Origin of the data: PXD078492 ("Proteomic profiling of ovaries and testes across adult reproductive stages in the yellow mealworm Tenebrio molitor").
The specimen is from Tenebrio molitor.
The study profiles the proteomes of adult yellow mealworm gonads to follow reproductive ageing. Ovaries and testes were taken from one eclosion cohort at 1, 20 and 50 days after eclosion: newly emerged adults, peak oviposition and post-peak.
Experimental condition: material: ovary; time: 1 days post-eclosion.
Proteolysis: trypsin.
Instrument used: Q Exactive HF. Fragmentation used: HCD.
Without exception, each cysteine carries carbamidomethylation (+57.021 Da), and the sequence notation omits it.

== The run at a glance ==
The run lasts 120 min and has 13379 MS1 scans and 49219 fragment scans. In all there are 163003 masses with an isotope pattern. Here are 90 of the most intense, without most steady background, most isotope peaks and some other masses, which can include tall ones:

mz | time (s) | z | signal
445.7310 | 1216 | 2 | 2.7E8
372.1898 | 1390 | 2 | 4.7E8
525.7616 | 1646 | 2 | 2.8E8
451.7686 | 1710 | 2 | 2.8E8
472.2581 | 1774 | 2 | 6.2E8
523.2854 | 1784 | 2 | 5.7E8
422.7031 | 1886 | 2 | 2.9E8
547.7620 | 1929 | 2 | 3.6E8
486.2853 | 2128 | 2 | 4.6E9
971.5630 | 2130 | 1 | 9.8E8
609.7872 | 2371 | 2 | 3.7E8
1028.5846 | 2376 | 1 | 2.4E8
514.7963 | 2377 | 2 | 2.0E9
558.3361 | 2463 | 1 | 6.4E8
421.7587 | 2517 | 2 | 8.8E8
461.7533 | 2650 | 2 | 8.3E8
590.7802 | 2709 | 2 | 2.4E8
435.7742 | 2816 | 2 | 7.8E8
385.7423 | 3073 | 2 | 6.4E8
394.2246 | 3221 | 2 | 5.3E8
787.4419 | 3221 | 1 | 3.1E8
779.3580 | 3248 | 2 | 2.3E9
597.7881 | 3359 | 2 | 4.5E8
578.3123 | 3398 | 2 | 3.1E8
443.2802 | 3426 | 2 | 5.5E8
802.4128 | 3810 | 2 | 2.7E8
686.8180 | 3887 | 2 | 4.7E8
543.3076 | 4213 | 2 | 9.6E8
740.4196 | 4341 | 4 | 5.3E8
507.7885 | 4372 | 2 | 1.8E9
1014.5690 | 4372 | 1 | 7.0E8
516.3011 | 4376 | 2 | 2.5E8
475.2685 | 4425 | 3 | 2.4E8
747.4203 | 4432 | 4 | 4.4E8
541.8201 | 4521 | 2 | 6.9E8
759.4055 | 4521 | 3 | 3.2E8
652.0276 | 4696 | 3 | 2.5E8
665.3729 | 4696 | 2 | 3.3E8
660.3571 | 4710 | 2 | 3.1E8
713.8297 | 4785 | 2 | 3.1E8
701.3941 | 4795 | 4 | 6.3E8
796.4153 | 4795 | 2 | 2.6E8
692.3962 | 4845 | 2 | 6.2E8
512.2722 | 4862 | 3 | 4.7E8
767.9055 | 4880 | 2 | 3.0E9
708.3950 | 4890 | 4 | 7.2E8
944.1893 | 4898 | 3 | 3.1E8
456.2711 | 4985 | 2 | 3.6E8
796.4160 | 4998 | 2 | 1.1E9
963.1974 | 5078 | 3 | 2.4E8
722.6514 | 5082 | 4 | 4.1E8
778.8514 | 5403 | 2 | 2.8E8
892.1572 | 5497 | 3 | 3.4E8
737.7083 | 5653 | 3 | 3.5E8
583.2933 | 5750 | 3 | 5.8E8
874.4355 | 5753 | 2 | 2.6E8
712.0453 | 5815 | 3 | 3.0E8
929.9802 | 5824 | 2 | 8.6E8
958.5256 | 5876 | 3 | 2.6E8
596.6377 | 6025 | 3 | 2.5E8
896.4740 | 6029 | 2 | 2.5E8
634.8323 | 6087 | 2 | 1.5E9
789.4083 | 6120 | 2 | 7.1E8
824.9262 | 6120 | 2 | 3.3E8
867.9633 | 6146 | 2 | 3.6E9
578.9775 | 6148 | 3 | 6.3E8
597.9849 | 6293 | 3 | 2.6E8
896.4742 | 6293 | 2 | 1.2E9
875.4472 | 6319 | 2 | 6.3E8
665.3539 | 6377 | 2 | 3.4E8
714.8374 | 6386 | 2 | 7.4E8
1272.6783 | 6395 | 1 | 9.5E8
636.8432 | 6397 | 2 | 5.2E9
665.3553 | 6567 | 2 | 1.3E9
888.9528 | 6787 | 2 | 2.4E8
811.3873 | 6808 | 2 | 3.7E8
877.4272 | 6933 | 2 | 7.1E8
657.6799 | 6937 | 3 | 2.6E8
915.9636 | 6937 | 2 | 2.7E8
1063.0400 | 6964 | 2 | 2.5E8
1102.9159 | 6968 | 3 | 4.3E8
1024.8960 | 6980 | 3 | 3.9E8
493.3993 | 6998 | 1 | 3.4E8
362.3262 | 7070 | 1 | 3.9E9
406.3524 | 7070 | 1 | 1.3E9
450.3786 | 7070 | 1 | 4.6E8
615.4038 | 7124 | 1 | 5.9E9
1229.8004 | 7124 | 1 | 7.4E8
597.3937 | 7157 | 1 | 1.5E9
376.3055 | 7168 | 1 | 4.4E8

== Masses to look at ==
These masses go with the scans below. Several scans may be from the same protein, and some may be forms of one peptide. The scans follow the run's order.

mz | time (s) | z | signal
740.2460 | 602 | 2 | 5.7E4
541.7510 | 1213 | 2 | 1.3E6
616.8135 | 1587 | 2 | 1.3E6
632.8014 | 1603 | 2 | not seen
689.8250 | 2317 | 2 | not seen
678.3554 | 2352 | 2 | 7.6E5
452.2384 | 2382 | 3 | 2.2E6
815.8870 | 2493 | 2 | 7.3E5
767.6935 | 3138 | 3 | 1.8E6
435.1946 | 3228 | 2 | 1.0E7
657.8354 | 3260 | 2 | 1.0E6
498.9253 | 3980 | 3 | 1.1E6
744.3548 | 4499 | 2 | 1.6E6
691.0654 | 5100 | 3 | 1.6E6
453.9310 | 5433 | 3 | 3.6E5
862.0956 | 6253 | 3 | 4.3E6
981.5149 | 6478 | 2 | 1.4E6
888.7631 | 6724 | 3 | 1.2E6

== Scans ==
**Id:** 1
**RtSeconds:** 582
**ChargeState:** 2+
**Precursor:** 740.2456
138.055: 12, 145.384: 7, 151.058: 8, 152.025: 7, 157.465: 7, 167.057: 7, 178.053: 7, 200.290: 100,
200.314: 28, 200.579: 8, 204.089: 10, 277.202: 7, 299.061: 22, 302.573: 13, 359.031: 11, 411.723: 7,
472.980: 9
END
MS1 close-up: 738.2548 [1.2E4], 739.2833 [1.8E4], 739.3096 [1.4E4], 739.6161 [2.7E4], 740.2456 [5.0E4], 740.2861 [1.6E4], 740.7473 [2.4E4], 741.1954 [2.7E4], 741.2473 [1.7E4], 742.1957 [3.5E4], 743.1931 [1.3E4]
Proposed sequence: none found

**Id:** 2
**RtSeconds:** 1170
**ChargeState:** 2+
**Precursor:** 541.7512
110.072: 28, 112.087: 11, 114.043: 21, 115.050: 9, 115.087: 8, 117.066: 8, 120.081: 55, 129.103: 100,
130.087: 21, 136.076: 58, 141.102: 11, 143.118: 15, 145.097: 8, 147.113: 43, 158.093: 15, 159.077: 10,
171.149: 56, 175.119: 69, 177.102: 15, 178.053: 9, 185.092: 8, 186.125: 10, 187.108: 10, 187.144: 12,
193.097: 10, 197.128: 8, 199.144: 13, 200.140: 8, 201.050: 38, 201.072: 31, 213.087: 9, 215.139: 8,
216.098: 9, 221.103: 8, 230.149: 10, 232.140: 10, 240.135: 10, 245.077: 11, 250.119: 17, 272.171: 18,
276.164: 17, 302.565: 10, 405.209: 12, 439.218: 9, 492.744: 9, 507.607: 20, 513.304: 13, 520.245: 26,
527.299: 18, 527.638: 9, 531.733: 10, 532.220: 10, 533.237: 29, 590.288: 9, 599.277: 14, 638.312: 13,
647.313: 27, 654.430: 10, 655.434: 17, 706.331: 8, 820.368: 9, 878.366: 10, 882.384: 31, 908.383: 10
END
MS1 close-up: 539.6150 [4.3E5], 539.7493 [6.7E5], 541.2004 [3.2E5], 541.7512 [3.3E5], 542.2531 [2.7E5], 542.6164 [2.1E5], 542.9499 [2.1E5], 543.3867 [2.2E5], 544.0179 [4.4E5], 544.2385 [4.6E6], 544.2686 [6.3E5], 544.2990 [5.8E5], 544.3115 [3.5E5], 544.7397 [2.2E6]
Proposed sequence: unassigned

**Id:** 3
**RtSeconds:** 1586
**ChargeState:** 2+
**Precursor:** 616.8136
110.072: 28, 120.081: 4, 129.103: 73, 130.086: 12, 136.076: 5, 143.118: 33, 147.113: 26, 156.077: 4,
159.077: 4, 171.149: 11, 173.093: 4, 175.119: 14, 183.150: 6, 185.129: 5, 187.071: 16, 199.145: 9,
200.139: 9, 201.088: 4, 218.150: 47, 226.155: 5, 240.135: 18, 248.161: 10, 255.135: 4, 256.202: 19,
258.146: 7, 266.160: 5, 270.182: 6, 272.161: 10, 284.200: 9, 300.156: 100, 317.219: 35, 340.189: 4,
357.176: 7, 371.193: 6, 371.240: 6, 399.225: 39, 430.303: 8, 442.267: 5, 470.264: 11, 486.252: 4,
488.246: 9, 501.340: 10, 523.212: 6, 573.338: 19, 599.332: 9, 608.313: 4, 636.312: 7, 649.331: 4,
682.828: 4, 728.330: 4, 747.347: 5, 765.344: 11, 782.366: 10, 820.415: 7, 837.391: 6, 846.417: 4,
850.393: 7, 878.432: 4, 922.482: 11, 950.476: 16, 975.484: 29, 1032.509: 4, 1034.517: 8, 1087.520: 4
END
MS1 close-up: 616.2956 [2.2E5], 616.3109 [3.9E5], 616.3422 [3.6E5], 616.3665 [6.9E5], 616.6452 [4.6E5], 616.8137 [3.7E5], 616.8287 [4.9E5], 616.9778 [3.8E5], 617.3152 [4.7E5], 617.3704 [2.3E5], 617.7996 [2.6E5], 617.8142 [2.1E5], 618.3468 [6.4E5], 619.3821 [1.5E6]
Proposed sequence: KEPIEICDTK (prob. 99%)
Ion assignments:
m/z 147.11: y1+
m/z 248.16: y2+
m/z 765.34: y6+
m/z 878.43: y7+
m/z 975.48: y8+
m/z 488.25: y8++
m/z 258.15: b2+
m/z 129.10: y1-H2O+
m/z 130.09: y1-NH3+
m/z 240.14: b2-H2O+

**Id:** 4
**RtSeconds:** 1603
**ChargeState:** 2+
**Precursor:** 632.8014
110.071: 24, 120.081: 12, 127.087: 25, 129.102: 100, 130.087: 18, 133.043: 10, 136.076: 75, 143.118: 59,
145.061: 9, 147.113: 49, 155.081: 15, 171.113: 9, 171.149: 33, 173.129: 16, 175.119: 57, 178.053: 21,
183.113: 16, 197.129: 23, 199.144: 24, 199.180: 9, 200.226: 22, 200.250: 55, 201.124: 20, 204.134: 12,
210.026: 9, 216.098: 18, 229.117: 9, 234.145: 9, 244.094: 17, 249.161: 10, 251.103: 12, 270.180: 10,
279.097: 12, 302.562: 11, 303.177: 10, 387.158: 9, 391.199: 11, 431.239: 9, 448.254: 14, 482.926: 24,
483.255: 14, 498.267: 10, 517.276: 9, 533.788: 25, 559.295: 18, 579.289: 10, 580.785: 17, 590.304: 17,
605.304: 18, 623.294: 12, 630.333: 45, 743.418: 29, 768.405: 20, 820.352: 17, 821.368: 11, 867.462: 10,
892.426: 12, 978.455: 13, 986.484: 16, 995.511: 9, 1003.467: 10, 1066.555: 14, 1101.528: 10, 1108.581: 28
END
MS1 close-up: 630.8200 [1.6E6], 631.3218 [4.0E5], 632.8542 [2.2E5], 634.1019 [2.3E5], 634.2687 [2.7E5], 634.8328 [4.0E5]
Proposed sequence: YDDQLAQQQR (prob. 99%)
Ion assignments:
m/z 175.12: y1+
m/z 303.18: y2+
m/z 431.24: y3+
m/z 559.30: y4+
m/z 630.33: y5+
m/z 743.42: y6+
m/z 1101.53: y9+
m/z 279.10: b2+
m/z 251.10: a2+
m/z 136.08: imm Y

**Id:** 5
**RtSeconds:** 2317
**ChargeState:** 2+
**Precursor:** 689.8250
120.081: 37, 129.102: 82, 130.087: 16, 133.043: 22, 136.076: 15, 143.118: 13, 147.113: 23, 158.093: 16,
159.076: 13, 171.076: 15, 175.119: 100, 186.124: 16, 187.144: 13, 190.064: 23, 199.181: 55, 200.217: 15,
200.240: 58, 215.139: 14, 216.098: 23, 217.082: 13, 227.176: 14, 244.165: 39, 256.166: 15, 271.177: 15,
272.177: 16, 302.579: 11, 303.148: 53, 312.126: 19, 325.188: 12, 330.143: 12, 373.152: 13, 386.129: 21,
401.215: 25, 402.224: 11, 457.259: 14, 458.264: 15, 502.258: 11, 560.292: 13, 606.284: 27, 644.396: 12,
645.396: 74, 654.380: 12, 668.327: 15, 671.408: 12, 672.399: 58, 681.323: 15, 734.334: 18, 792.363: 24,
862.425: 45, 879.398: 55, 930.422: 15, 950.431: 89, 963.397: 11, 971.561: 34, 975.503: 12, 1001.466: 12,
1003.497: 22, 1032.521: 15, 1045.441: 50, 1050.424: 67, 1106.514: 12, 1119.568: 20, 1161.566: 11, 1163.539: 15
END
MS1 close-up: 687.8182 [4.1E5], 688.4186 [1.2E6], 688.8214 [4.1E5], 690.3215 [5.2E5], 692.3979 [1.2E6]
Proposed sequence: TGGGGVASWSETNR (prob. 90%)
Ion assignments:
m/z 175.12: y1+
m/z 606.28: y5+
m/z 792.36: y6+
m/z 879.40: y7+
m/z 950.43: y8+
m/z 1106.51: y10+
m/z 1163.54: y11+
m/z 159.08: b2+
m/z 216.10: b3+
m/z 330.14: b5+
m/z 158.09: y1-NH3+

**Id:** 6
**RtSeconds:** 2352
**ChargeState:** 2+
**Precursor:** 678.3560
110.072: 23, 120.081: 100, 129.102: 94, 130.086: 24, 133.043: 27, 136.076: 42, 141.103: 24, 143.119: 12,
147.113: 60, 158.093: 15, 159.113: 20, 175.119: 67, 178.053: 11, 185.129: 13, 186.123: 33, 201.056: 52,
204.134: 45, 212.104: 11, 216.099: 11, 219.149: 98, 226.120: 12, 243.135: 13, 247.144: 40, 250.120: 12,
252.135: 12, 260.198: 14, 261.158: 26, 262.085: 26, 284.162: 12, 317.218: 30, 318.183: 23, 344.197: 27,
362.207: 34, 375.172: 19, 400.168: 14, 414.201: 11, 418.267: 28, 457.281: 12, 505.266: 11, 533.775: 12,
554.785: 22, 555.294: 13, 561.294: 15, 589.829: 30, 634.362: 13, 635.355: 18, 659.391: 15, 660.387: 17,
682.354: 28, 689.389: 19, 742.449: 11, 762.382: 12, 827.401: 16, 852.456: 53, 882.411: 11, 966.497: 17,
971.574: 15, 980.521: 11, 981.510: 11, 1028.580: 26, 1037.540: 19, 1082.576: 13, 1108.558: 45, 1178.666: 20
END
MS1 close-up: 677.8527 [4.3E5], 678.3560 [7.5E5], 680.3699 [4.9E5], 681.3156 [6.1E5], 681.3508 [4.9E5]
Proposed sequence: FVAANYKVDAEK as its M+1 isotope (prob. 99%)
Ion assignments:
m/z 147.11: y1+
m/z 561.29: y5+
m/z 689.39: y6+
m/z 852.46: y7+
m/z 966.50: y8+
m/z 1037.54: y9+
m/z 1108.56: y10+
m/z 554.79: y10++
m/z 247.14: b2+
m/z 318.18: b3+
m/z 129.10: y1-H2O+
m/z 130.09: y1-NH3+
m/z 219.15: a2+
m/z 120.08: imm F
m/z 136.08: imm Y

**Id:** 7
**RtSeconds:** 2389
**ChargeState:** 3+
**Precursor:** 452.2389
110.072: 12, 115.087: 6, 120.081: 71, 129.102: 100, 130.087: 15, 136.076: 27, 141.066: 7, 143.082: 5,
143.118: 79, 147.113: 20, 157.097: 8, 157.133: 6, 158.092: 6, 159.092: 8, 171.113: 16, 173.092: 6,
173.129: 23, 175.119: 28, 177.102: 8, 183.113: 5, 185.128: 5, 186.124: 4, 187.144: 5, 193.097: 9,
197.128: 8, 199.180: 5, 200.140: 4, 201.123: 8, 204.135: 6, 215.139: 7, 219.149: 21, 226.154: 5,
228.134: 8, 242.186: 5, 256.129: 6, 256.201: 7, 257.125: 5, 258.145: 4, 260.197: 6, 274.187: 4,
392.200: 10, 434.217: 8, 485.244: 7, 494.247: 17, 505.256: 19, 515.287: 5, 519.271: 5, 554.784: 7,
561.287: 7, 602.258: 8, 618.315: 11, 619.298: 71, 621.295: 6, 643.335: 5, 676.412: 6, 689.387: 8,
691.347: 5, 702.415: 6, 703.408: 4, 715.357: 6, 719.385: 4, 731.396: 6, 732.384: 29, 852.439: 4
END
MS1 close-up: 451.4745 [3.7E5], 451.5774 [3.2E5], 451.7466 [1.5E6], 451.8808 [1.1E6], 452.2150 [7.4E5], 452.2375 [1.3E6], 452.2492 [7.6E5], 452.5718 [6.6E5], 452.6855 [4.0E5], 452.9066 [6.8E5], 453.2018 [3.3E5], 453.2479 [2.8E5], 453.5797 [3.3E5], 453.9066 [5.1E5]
Proposed sequence: FVAANYKVDAEK (prob. 99%)
Ion assignments:
m/z 147.11: y1+
m/z 561.29: y5+
m/z 689.39: y6+
m/z 852.44: y7+
m/z 519.27: y9++
m/z 554.78: y10++
m/z 129.10: y1-H2O+
m/z 130.09: y1-NH3+
m/z 258.15: y2-H2O+
m/z 485.24: b5-H2O+
m/z 219.15: a2+
m/z 257.13: internal AAN
m/z 120.08: imm F
m/z 136.08: imm Y
Further peaks fit a co-eluting peptide: GLINACVR, charge 2, m/z 451.75; its peaks: b2+ 171.11, y1+ 175.12, y2+ 274.19, y3+ 434.22, y4+ 505.26, y5+ 619.30, y6+ 732.38

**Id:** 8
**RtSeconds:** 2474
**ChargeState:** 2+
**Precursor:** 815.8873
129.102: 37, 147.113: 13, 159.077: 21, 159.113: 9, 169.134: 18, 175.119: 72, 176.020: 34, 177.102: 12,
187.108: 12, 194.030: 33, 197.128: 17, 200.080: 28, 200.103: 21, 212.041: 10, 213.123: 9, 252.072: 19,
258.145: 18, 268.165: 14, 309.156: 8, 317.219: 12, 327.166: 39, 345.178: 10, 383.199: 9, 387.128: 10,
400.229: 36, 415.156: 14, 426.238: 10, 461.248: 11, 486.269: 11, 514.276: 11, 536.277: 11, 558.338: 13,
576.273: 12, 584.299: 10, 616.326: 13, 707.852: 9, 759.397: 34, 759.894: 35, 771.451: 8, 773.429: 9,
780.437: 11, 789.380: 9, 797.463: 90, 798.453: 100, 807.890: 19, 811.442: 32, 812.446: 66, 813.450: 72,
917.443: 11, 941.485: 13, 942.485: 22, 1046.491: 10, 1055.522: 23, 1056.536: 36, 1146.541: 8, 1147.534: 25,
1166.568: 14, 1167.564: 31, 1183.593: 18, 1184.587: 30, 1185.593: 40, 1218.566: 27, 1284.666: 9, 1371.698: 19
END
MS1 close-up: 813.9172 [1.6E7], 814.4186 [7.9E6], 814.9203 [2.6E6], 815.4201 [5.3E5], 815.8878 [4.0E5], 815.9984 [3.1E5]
Proposed sequence: TDPVATEQNVDNATR (prob. 90%)
Ion assignments:
m/z 175.12: y1+
m/z 461.25: y4+
m/z 576.27: y5+
m/z 789.38: y7+
m/z 917.44: y8+
m/z 1046.49: y9+
m/z 1147.53: y10+
m/z 1218.57: y11+
m/z 707.85: y13++

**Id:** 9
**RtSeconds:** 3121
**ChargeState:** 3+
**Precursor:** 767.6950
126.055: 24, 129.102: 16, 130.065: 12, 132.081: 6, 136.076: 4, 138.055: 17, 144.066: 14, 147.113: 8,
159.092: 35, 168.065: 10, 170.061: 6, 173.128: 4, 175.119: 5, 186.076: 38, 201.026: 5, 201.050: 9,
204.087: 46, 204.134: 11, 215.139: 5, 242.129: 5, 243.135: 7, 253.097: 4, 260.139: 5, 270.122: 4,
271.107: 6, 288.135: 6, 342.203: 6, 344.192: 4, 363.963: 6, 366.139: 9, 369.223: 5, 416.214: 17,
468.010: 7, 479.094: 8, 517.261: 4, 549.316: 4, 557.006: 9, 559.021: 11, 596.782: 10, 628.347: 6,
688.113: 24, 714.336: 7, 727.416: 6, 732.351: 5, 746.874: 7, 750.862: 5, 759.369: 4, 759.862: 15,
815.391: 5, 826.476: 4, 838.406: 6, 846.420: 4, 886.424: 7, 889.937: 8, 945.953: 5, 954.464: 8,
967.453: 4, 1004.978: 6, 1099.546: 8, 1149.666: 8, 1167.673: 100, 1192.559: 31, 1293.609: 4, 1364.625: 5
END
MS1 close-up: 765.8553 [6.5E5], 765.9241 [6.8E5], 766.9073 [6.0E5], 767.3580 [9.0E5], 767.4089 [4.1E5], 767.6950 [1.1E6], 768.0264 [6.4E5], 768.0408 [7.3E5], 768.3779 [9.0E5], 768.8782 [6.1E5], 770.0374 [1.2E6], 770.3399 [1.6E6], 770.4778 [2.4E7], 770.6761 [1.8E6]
Proposed sequence: unidentified

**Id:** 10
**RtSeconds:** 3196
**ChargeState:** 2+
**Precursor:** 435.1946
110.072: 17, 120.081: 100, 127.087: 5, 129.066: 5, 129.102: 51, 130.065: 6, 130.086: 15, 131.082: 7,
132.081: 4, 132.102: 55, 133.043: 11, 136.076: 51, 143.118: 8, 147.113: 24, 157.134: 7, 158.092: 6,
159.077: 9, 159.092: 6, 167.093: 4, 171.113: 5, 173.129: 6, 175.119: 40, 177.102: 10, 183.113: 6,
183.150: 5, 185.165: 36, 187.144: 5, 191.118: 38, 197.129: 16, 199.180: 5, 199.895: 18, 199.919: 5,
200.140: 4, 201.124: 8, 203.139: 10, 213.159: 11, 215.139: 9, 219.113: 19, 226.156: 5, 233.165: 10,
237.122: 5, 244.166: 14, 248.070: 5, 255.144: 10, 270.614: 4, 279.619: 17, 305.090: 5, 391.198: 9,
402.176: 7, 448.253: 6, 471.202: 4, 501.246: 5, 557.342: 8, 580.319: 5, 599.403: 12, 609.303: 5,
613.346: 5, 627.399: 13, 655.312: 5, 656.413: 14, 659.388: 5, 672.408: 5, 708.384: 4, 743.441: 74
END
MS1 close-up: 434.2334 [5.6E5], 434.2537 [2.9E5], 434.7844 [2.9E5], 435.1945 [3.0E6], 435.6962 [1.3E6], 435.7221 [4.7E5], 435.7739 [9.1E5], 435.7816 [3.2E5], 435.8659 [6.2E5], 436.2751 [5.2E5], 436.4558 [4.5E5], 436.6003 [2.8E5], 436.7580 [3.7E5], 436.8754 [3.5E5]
Proposed sequence: no peptide assigned

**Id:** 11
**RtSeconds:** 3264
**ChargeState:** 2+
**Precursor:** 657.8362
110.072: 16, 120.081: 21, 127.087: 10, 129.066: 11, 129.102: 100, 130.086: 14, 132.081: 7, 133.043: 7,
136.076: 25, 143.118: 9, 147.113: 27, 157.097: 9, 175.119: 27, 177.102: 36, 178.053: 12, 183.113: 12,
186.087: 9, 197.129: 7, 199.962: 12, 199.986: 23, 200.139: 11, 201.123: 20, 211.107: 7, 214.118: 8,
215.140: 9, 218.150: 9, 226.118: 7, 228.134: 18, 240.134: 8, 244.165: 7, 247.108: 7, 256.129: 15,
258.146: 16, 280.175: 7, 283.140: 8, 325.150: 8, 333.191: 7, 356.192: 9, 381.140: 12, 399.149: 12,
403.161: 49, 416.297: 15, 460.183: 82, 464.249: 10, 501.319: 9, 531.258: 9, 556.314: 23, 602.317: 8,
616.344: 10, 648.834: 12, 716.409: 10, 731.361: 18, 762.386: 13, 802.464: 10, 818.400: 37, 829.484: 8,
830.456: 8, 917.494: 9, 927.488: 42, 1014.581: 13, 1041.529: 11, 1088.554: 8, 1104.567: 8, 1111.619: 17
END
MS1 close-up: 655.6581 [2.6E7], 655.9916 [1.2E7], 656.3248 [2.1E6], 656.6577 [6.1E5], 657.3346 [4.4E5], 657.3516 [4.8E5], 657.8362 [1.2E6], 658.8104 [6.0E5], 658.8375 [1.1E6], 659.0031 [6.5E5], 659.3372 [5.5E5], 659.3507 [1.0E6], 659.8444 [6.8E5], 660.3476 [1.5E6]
Proposed sequence: SSVNPVDDVQVR (prob. 90%)
Ion assignments:
m/z 175.12: y1+
m/z 501.32: y4+
m/z 616.34: y5+
m/z 731.36: y6+
m/z 927.49: y8+
m/z 464.25: y8++
m/z 1041.53: y9+
m/z 256.13: b3-H2O+
m/z 648.83: p-H2O++

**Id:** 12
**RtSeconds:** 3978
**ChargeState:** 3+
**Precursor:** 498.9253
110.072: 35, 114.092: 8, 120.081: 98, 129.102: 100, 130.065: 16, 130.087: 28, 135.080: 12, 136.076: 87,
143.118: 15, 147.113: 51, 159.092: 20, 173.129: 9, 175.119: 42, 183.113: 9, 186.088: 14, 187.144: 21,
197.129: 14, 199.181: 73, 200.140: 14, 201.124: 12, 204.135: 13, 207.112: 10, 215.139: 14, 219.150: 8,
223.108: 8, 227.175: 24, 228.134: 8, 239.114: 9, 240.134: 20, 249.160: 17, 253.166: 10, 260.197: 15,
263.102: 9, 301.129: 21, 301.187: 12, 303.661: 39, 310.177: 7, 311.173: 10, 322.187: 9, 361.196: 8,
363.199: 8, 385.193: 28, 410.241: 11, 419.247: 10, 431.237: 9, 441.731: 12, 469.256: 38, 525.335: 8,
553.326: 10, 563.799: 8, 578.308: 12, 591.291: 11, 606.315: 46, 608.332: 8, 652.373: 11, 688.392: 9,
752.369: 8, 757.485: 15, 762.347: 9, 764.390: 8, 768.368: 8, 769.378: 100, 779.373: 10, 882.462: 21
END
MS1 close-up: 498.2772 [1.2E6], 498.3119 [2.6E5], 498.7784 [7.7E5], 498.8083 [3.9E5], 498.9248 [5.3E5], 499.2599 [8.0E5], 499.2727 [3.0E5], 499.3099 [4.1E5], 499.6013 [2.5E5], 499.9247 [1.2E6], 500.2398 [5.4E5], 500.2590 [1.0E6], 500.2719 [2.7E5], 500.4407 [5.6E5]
Proposed sequence: LRPWYSNFQQR (prob. 70%)
Ion assignments:
m/z 175.12: y1+
m/z 431.24: y3+
m/z 578.31: y4+
m/z 779.37: y6+
m/z 553.33: b4+
m/z 762.35: y6-NH3+
m/z 253.17: b2-NH3+
m/z 120.08: imm F
m/z 136.08: imm Y
m/z 159.09: imm W
Further peaks fit a co-eluting peptide: IIYHFFR, charge 2, m/z 498.28; its peaks: b2+ 227.18, y2+ 322.19, y3+ 469.26, y4+ 606.32, y5+ 769.38, y6+ 882.46

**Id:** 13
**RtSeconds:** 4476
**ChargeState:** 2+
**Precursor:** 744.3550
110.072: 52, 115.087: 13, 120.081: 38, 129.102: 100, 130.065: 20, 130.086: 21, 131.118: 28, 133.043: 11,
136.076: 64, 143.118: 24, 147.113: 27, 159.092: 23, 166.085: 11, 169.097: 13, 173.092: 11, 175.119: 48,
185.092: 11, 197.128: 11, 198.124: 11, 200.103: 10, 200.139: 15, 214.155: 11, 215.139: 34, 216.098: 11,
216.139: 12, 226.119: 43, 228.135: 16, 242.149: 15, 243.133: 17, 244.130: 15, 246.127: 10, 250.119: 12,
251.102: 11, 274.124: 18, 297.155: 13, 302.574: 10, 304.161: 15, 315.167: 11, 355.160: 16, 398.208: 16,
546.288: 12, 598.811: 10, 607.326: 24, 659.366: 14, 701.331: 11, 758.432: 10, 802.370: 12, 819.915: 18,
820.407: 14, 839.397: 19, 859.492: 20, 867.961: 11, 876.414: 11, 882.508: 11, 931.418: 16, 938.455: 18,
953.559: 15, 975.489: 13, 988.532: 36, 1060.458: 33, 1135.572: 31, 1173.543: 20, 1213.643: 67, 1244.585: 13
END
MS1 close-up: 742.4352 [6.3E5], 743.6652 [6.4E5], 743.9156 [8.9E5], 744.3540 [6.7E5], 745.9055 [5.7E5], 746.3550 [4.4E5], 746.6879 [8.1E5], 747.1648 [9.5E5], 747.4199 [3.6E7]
Proposed sequence: AATALEETYFSER (prob. 99%)
Ion assignments:
m/z 175.12: y1+
m/z 304.16: y2+
m/z 701.33: y5+
m/z 802.37: y6+
m/z 931.42: y7+
m/z 1060.46: y8+
m/z 1173.54: y9+
m/z 1244.59: y10+
m/z 244.13: b3+
m/z 315.17: b4+
m/z 226.12: b3-H2O+
m/z 297.16: b4-H2O+
m/z 115.09: a2+
m/z 120.08: imm F
m/z 136.08: imm Y

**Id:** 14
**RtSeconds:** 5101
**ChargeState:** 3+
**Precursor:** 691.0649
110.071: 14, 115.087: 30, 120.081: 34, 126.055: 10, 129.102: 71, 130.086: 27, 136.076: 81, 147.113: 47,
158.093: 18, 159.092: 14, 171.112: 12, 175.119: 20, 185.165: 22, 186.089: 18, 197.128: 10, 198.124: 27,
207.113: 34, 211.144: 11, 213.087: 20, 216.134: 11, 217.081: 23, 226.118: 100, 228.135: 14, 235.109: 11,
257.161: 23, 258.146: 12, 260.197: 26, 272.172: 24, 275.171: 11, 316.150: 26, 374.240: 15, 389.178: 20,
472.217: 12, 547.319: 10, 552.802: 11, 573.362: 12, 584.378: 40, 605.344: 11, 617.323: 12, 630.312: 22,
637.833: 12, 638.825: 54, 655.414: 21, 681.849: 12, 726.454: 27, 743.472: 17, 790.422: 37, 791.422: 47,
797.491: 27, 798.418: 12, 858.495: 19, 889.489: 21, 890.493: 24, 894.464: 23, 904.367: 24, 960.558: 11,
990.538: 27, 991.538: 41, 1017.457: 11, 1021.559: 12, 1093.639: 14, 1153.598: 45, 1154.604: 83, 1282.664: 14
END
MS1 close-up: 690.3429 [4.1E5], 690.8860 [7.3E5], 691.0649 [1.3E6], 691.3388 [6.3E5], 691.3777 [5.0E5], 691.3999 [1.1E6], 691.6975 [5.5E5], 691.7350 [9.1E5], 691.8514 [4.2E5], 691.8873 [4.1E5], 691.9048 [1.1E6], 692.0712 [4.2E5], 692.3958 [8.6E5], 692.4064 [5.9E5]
Proposed sequence: TDVISKPVVATYAAAPIVQK (prob. 99%)
Ion assignments:
m/z 147.11: y1+
m/z 275.17: y2+
m/z 374.24: y3+
m/z 584.38: y5+
m/z 655.41: y6+
m/z 726.45: y7+
m/z 797.49: y8+
m/z 960.56: y9+
m/z 217.08: b2+
m/z 316.15: b3+
m/z 129.10: y1-H2O+
m/z 130.09: y1-NH3+
m/z 257.16: y2-H2O+
m/z 258.15: y2-NH3+
m/z 547.32: b11-H2O++
m/z 890.49: b18-NH3++
m/z 136.08: imm Y

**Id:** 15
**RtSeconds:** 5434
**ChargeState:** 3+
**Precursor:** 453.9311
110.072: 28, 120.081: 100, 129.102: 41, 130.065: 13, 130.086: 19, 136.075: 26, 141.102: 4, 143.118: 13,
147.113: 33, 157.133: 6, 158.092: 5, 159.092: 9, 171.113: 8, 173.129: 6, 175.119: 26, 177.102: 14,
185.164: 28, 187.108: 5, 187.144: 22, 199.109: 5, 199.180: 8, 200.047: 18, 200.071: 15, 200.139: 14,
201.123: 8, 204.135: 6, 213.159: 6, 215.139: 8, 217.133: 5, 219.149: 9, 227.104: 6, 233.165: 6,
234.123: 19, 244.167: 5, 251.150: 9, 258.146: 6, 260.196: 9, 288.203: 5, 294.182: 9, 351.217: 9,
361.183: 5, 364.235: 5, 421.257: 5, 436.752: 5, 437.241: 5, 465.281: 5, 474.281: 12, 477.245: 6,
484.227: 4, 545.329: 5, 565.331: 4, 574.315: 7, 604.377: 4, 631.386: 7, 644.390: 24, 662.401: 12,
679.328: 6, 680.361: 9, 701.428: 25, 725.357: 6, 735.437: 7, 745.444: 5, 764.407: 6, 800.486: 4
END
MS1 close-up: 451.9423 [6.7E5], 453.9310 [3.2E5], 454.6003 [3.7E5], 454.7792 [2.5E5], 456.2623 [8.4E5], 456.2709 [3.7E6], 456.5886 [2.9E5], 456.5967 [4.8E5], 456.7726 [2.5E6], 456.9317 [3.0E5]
Proposed sequence: VLAGFHAVSLAFK (prob. 99%)
Ion assignments:
m/z 147.11: y1+
m/z 294.18: y2+
m/z 565.33: y5+
m/z 735.44: y7+
m/z 436.75: y8++
m/z 574.32: y11++
m/z 213.16: b2+
m/z 129.10: y1-H2O+
m/z 130.09: y1-NH3+
m/z 185.16: a2+
m/z 258.15: internal AVS
m/z 110.07: imm H
m/z 120.08: imm F

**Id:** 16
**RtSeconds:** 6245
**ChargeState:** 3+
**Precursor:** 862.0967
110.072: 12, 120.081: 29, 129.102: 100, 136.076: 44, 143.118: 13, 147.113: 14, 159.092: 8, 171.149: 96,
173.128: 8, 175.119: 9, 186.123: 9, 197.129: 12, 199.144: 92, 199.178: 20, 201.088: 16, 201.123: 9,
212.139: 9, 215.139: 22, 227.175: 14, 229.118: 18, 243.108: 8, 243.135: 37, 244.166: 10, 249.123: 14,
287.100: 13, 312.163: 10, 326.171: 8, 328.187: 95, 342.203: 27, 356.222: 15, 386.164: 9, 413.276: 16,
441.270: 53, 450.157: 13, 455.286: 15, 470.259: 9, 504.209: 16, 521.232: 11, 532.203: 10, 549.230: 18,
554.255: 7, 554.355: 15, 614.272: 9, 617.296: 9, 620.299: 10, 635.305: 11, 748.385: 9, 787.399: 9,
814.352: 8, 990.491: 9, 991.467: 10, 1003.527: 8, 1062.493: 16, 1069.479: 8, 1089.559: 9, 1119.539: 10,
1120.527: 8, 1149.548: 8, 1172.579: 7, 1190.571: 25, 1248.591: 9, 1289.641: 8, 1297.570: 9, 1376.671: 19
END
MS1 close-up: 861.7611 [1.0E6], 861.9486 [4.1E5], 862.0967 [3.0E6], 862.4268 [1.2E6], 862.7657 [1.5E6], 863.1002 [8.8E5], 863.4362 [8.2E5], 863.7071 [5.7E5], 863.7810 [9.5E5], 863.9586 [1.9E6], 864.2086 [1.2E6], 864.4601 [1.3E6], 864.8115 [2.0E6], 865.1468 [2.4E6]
Proposed sequence: not identified

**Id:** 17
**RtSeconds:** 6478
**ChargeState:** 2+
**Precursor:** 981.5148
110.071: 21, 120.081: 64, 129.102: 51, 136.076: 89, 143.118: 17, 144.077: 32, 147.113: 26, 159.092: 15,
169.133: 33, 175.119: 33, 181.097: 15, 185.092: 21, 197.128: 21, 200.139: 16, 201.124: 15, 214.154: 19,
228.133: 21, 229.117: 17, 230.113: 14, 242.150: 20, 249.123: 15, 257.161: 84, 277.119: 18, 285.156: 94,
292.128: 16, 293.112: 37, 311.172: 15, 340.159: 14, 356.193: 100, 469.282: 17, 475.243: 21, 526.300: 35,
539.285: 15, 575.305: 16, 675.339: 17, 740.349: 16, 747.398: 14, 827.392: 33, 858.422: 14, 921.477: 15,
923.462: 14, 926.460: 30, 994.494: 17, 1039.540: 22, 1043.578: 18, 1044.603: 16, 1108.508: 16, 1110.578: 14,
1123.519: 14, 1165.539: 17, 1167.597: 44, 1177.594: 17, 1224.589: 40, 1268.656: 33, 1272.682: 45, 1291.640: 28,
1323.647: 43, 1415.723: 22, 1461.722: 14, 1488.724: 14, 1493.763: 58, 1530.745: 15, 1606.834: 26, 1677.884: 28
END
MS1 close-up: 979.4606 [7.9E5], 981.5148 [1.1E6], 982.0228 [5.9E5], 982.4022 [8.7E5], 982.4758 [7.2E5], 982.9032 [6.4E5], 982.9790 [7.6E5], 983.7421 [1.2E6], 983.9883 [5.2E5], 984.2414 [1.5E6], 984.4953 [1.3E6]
Proposed sequence: IDLNTINGDETIDSVLTK as its M+1 isotope (prob. 55%)
Ion assignments:
m/z 147.11: y1+
m/z 1177.59: y11+
m/z 1291.64: y12+
m/z 229.12: b2+
m/z 129.10: y1-H2O+
m/z 1488.72: y14-NH3+
m/z 858.42: y16-NH3++
m/z 539.29: b5-H2O+
m/z 201.12: a2+

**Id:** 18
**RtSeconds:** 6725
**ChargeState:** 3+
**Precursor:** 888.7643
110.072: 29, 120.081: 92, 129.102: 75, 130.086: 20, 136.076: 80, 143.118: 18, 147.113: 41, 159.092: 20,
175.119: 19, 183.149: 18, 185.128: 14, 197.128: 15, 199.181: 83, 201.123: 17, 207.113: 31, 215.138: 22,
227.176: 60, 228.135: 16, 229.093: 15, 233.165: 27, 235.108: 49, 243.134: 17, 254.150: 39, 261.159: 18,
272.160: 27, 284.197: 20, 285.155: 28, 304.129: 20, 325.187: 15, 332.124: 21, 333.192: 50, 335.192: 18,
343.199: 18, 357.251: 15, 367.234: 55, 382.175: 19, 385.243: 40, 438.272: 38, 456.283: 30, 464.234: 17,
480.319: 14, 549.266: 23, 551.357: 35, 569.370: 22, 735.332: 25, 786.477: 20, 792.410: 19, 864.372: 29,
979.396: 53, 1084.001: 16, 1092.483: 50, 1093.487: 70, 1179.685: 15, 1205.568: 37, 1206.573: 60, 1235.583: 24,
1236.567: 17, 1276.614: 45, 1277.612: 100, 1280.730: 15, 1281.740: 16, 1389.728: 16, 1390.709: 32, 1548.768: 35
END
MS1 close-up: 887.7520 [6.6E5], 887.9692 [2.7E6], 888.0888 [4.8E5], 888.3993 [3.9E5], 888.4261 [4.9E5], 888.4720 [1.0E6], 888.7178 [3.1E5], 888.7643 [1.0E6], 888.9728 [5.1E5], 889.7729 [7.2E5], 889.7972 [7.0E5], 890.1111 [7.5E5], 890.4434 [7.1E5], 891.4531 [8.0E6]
Proposed sequence: EQNSGTVNIIEELGEEQSQIESTK as its M+2 isotope (prob. 60%)
Ion assignments:
m/z 147.11: y1+
m/z 335.19: y3+
m/z 464.23: y4+
m/z 792.41: y7+
m/z 1235.58: y11+
m/z 129.10: y1-H2O+
m/z 130.09: y1-NH3+
m/z 159.09: y3-H2O++

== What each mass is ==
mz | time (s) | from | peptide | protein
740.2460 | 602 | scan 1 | unassigned | -
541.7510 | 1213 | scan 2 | unassigned | -
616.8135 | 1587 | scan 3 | KEPIEICDTK | LIM zinc-binding domain-containing protein (A0A8J6H934)
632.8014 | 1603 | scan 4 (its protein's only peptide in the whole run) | YDDQLAQQQR | Uncharacterized protein (A0A8J6L9T9) (rests on one peptide)
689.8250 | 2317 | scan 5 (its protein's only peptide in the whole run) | TGGGGVASWSETNR | Splicing factor 3A subunit 2 (A0A8J6HL45) (rests on one peptide)
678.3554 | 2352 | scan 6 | FVAANYKVDAEK as its M+1 isotope | HECT-type E3 ubiquitin transferase (A0A8J6HA09)
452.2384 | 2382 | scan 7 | FVAANYKVDAEK | HECT-type E3 ubiquitin transferase (A0A8J6HA09)
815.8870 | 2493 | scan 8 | TDPVATEQNVDNATR | LIM zinc-binding domain-containing protein (A0A8J6H934)
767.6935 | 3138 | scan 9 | unassigned | -
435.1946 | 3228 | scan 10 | unassigned | -
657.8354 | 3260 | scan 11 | SSVNPVDDVQVR | LIM zinc-binding domain-containing protein (A0A8J6H934)
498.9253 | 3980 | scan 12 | LRPWYSNFQQR (uncertain) | DNA-directed RNA polymerase I subunit D (A0A8J6HK61), if the peptide is right
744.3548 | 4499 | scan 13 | AATALEETYFSER | DNA-directed RNA polymerase I subunit D (A0A8J6HK61)
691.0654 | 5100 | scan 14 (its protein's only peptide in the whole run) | TDVISKPVVATYAAAPIVQK | Uncharacterized protein (A0A8J6LI18) (rests on one peptide)
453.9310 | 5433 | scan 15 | VLAGFHAVSLAFK | DNA-directed RNA polymerase I subunit D (A0A8J6HK61)
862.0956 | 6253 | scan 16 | unassigned | -
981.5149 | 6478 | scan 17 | IDLNTINGDETIDSVLTK as its M+1 isotope (uncertain) | HECT-type E3 ubiquitin transferase (A0A8J6HA09), if the peptide is right
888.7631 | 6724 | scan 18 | EQNSGTVNIIEELGEEQSQIESTK as its M+2 isotope (uncertain) | LIM zinc-binding domain-containing protein (A0A8J6H934), if the peptide is right

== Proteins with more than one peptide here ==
- Scans 3, 8 and 11: 3 peptides of LIM zinc-binding domain-containing protein (GEV33_013119, A0A8J6H934). These scans cover residues 156-170, 752-761 and 843-854 of its 1553 residues. Scan 18 may belong here too.
- Scans 13 and 15: 2 peptides of DNA-directed RNA polymerase I subunit D (GEV33_006281, A0A8J6HK61). These scans cover residues 1516-1528 and 1538-1550 of its 2817 residues. Scan 12 may belong here too.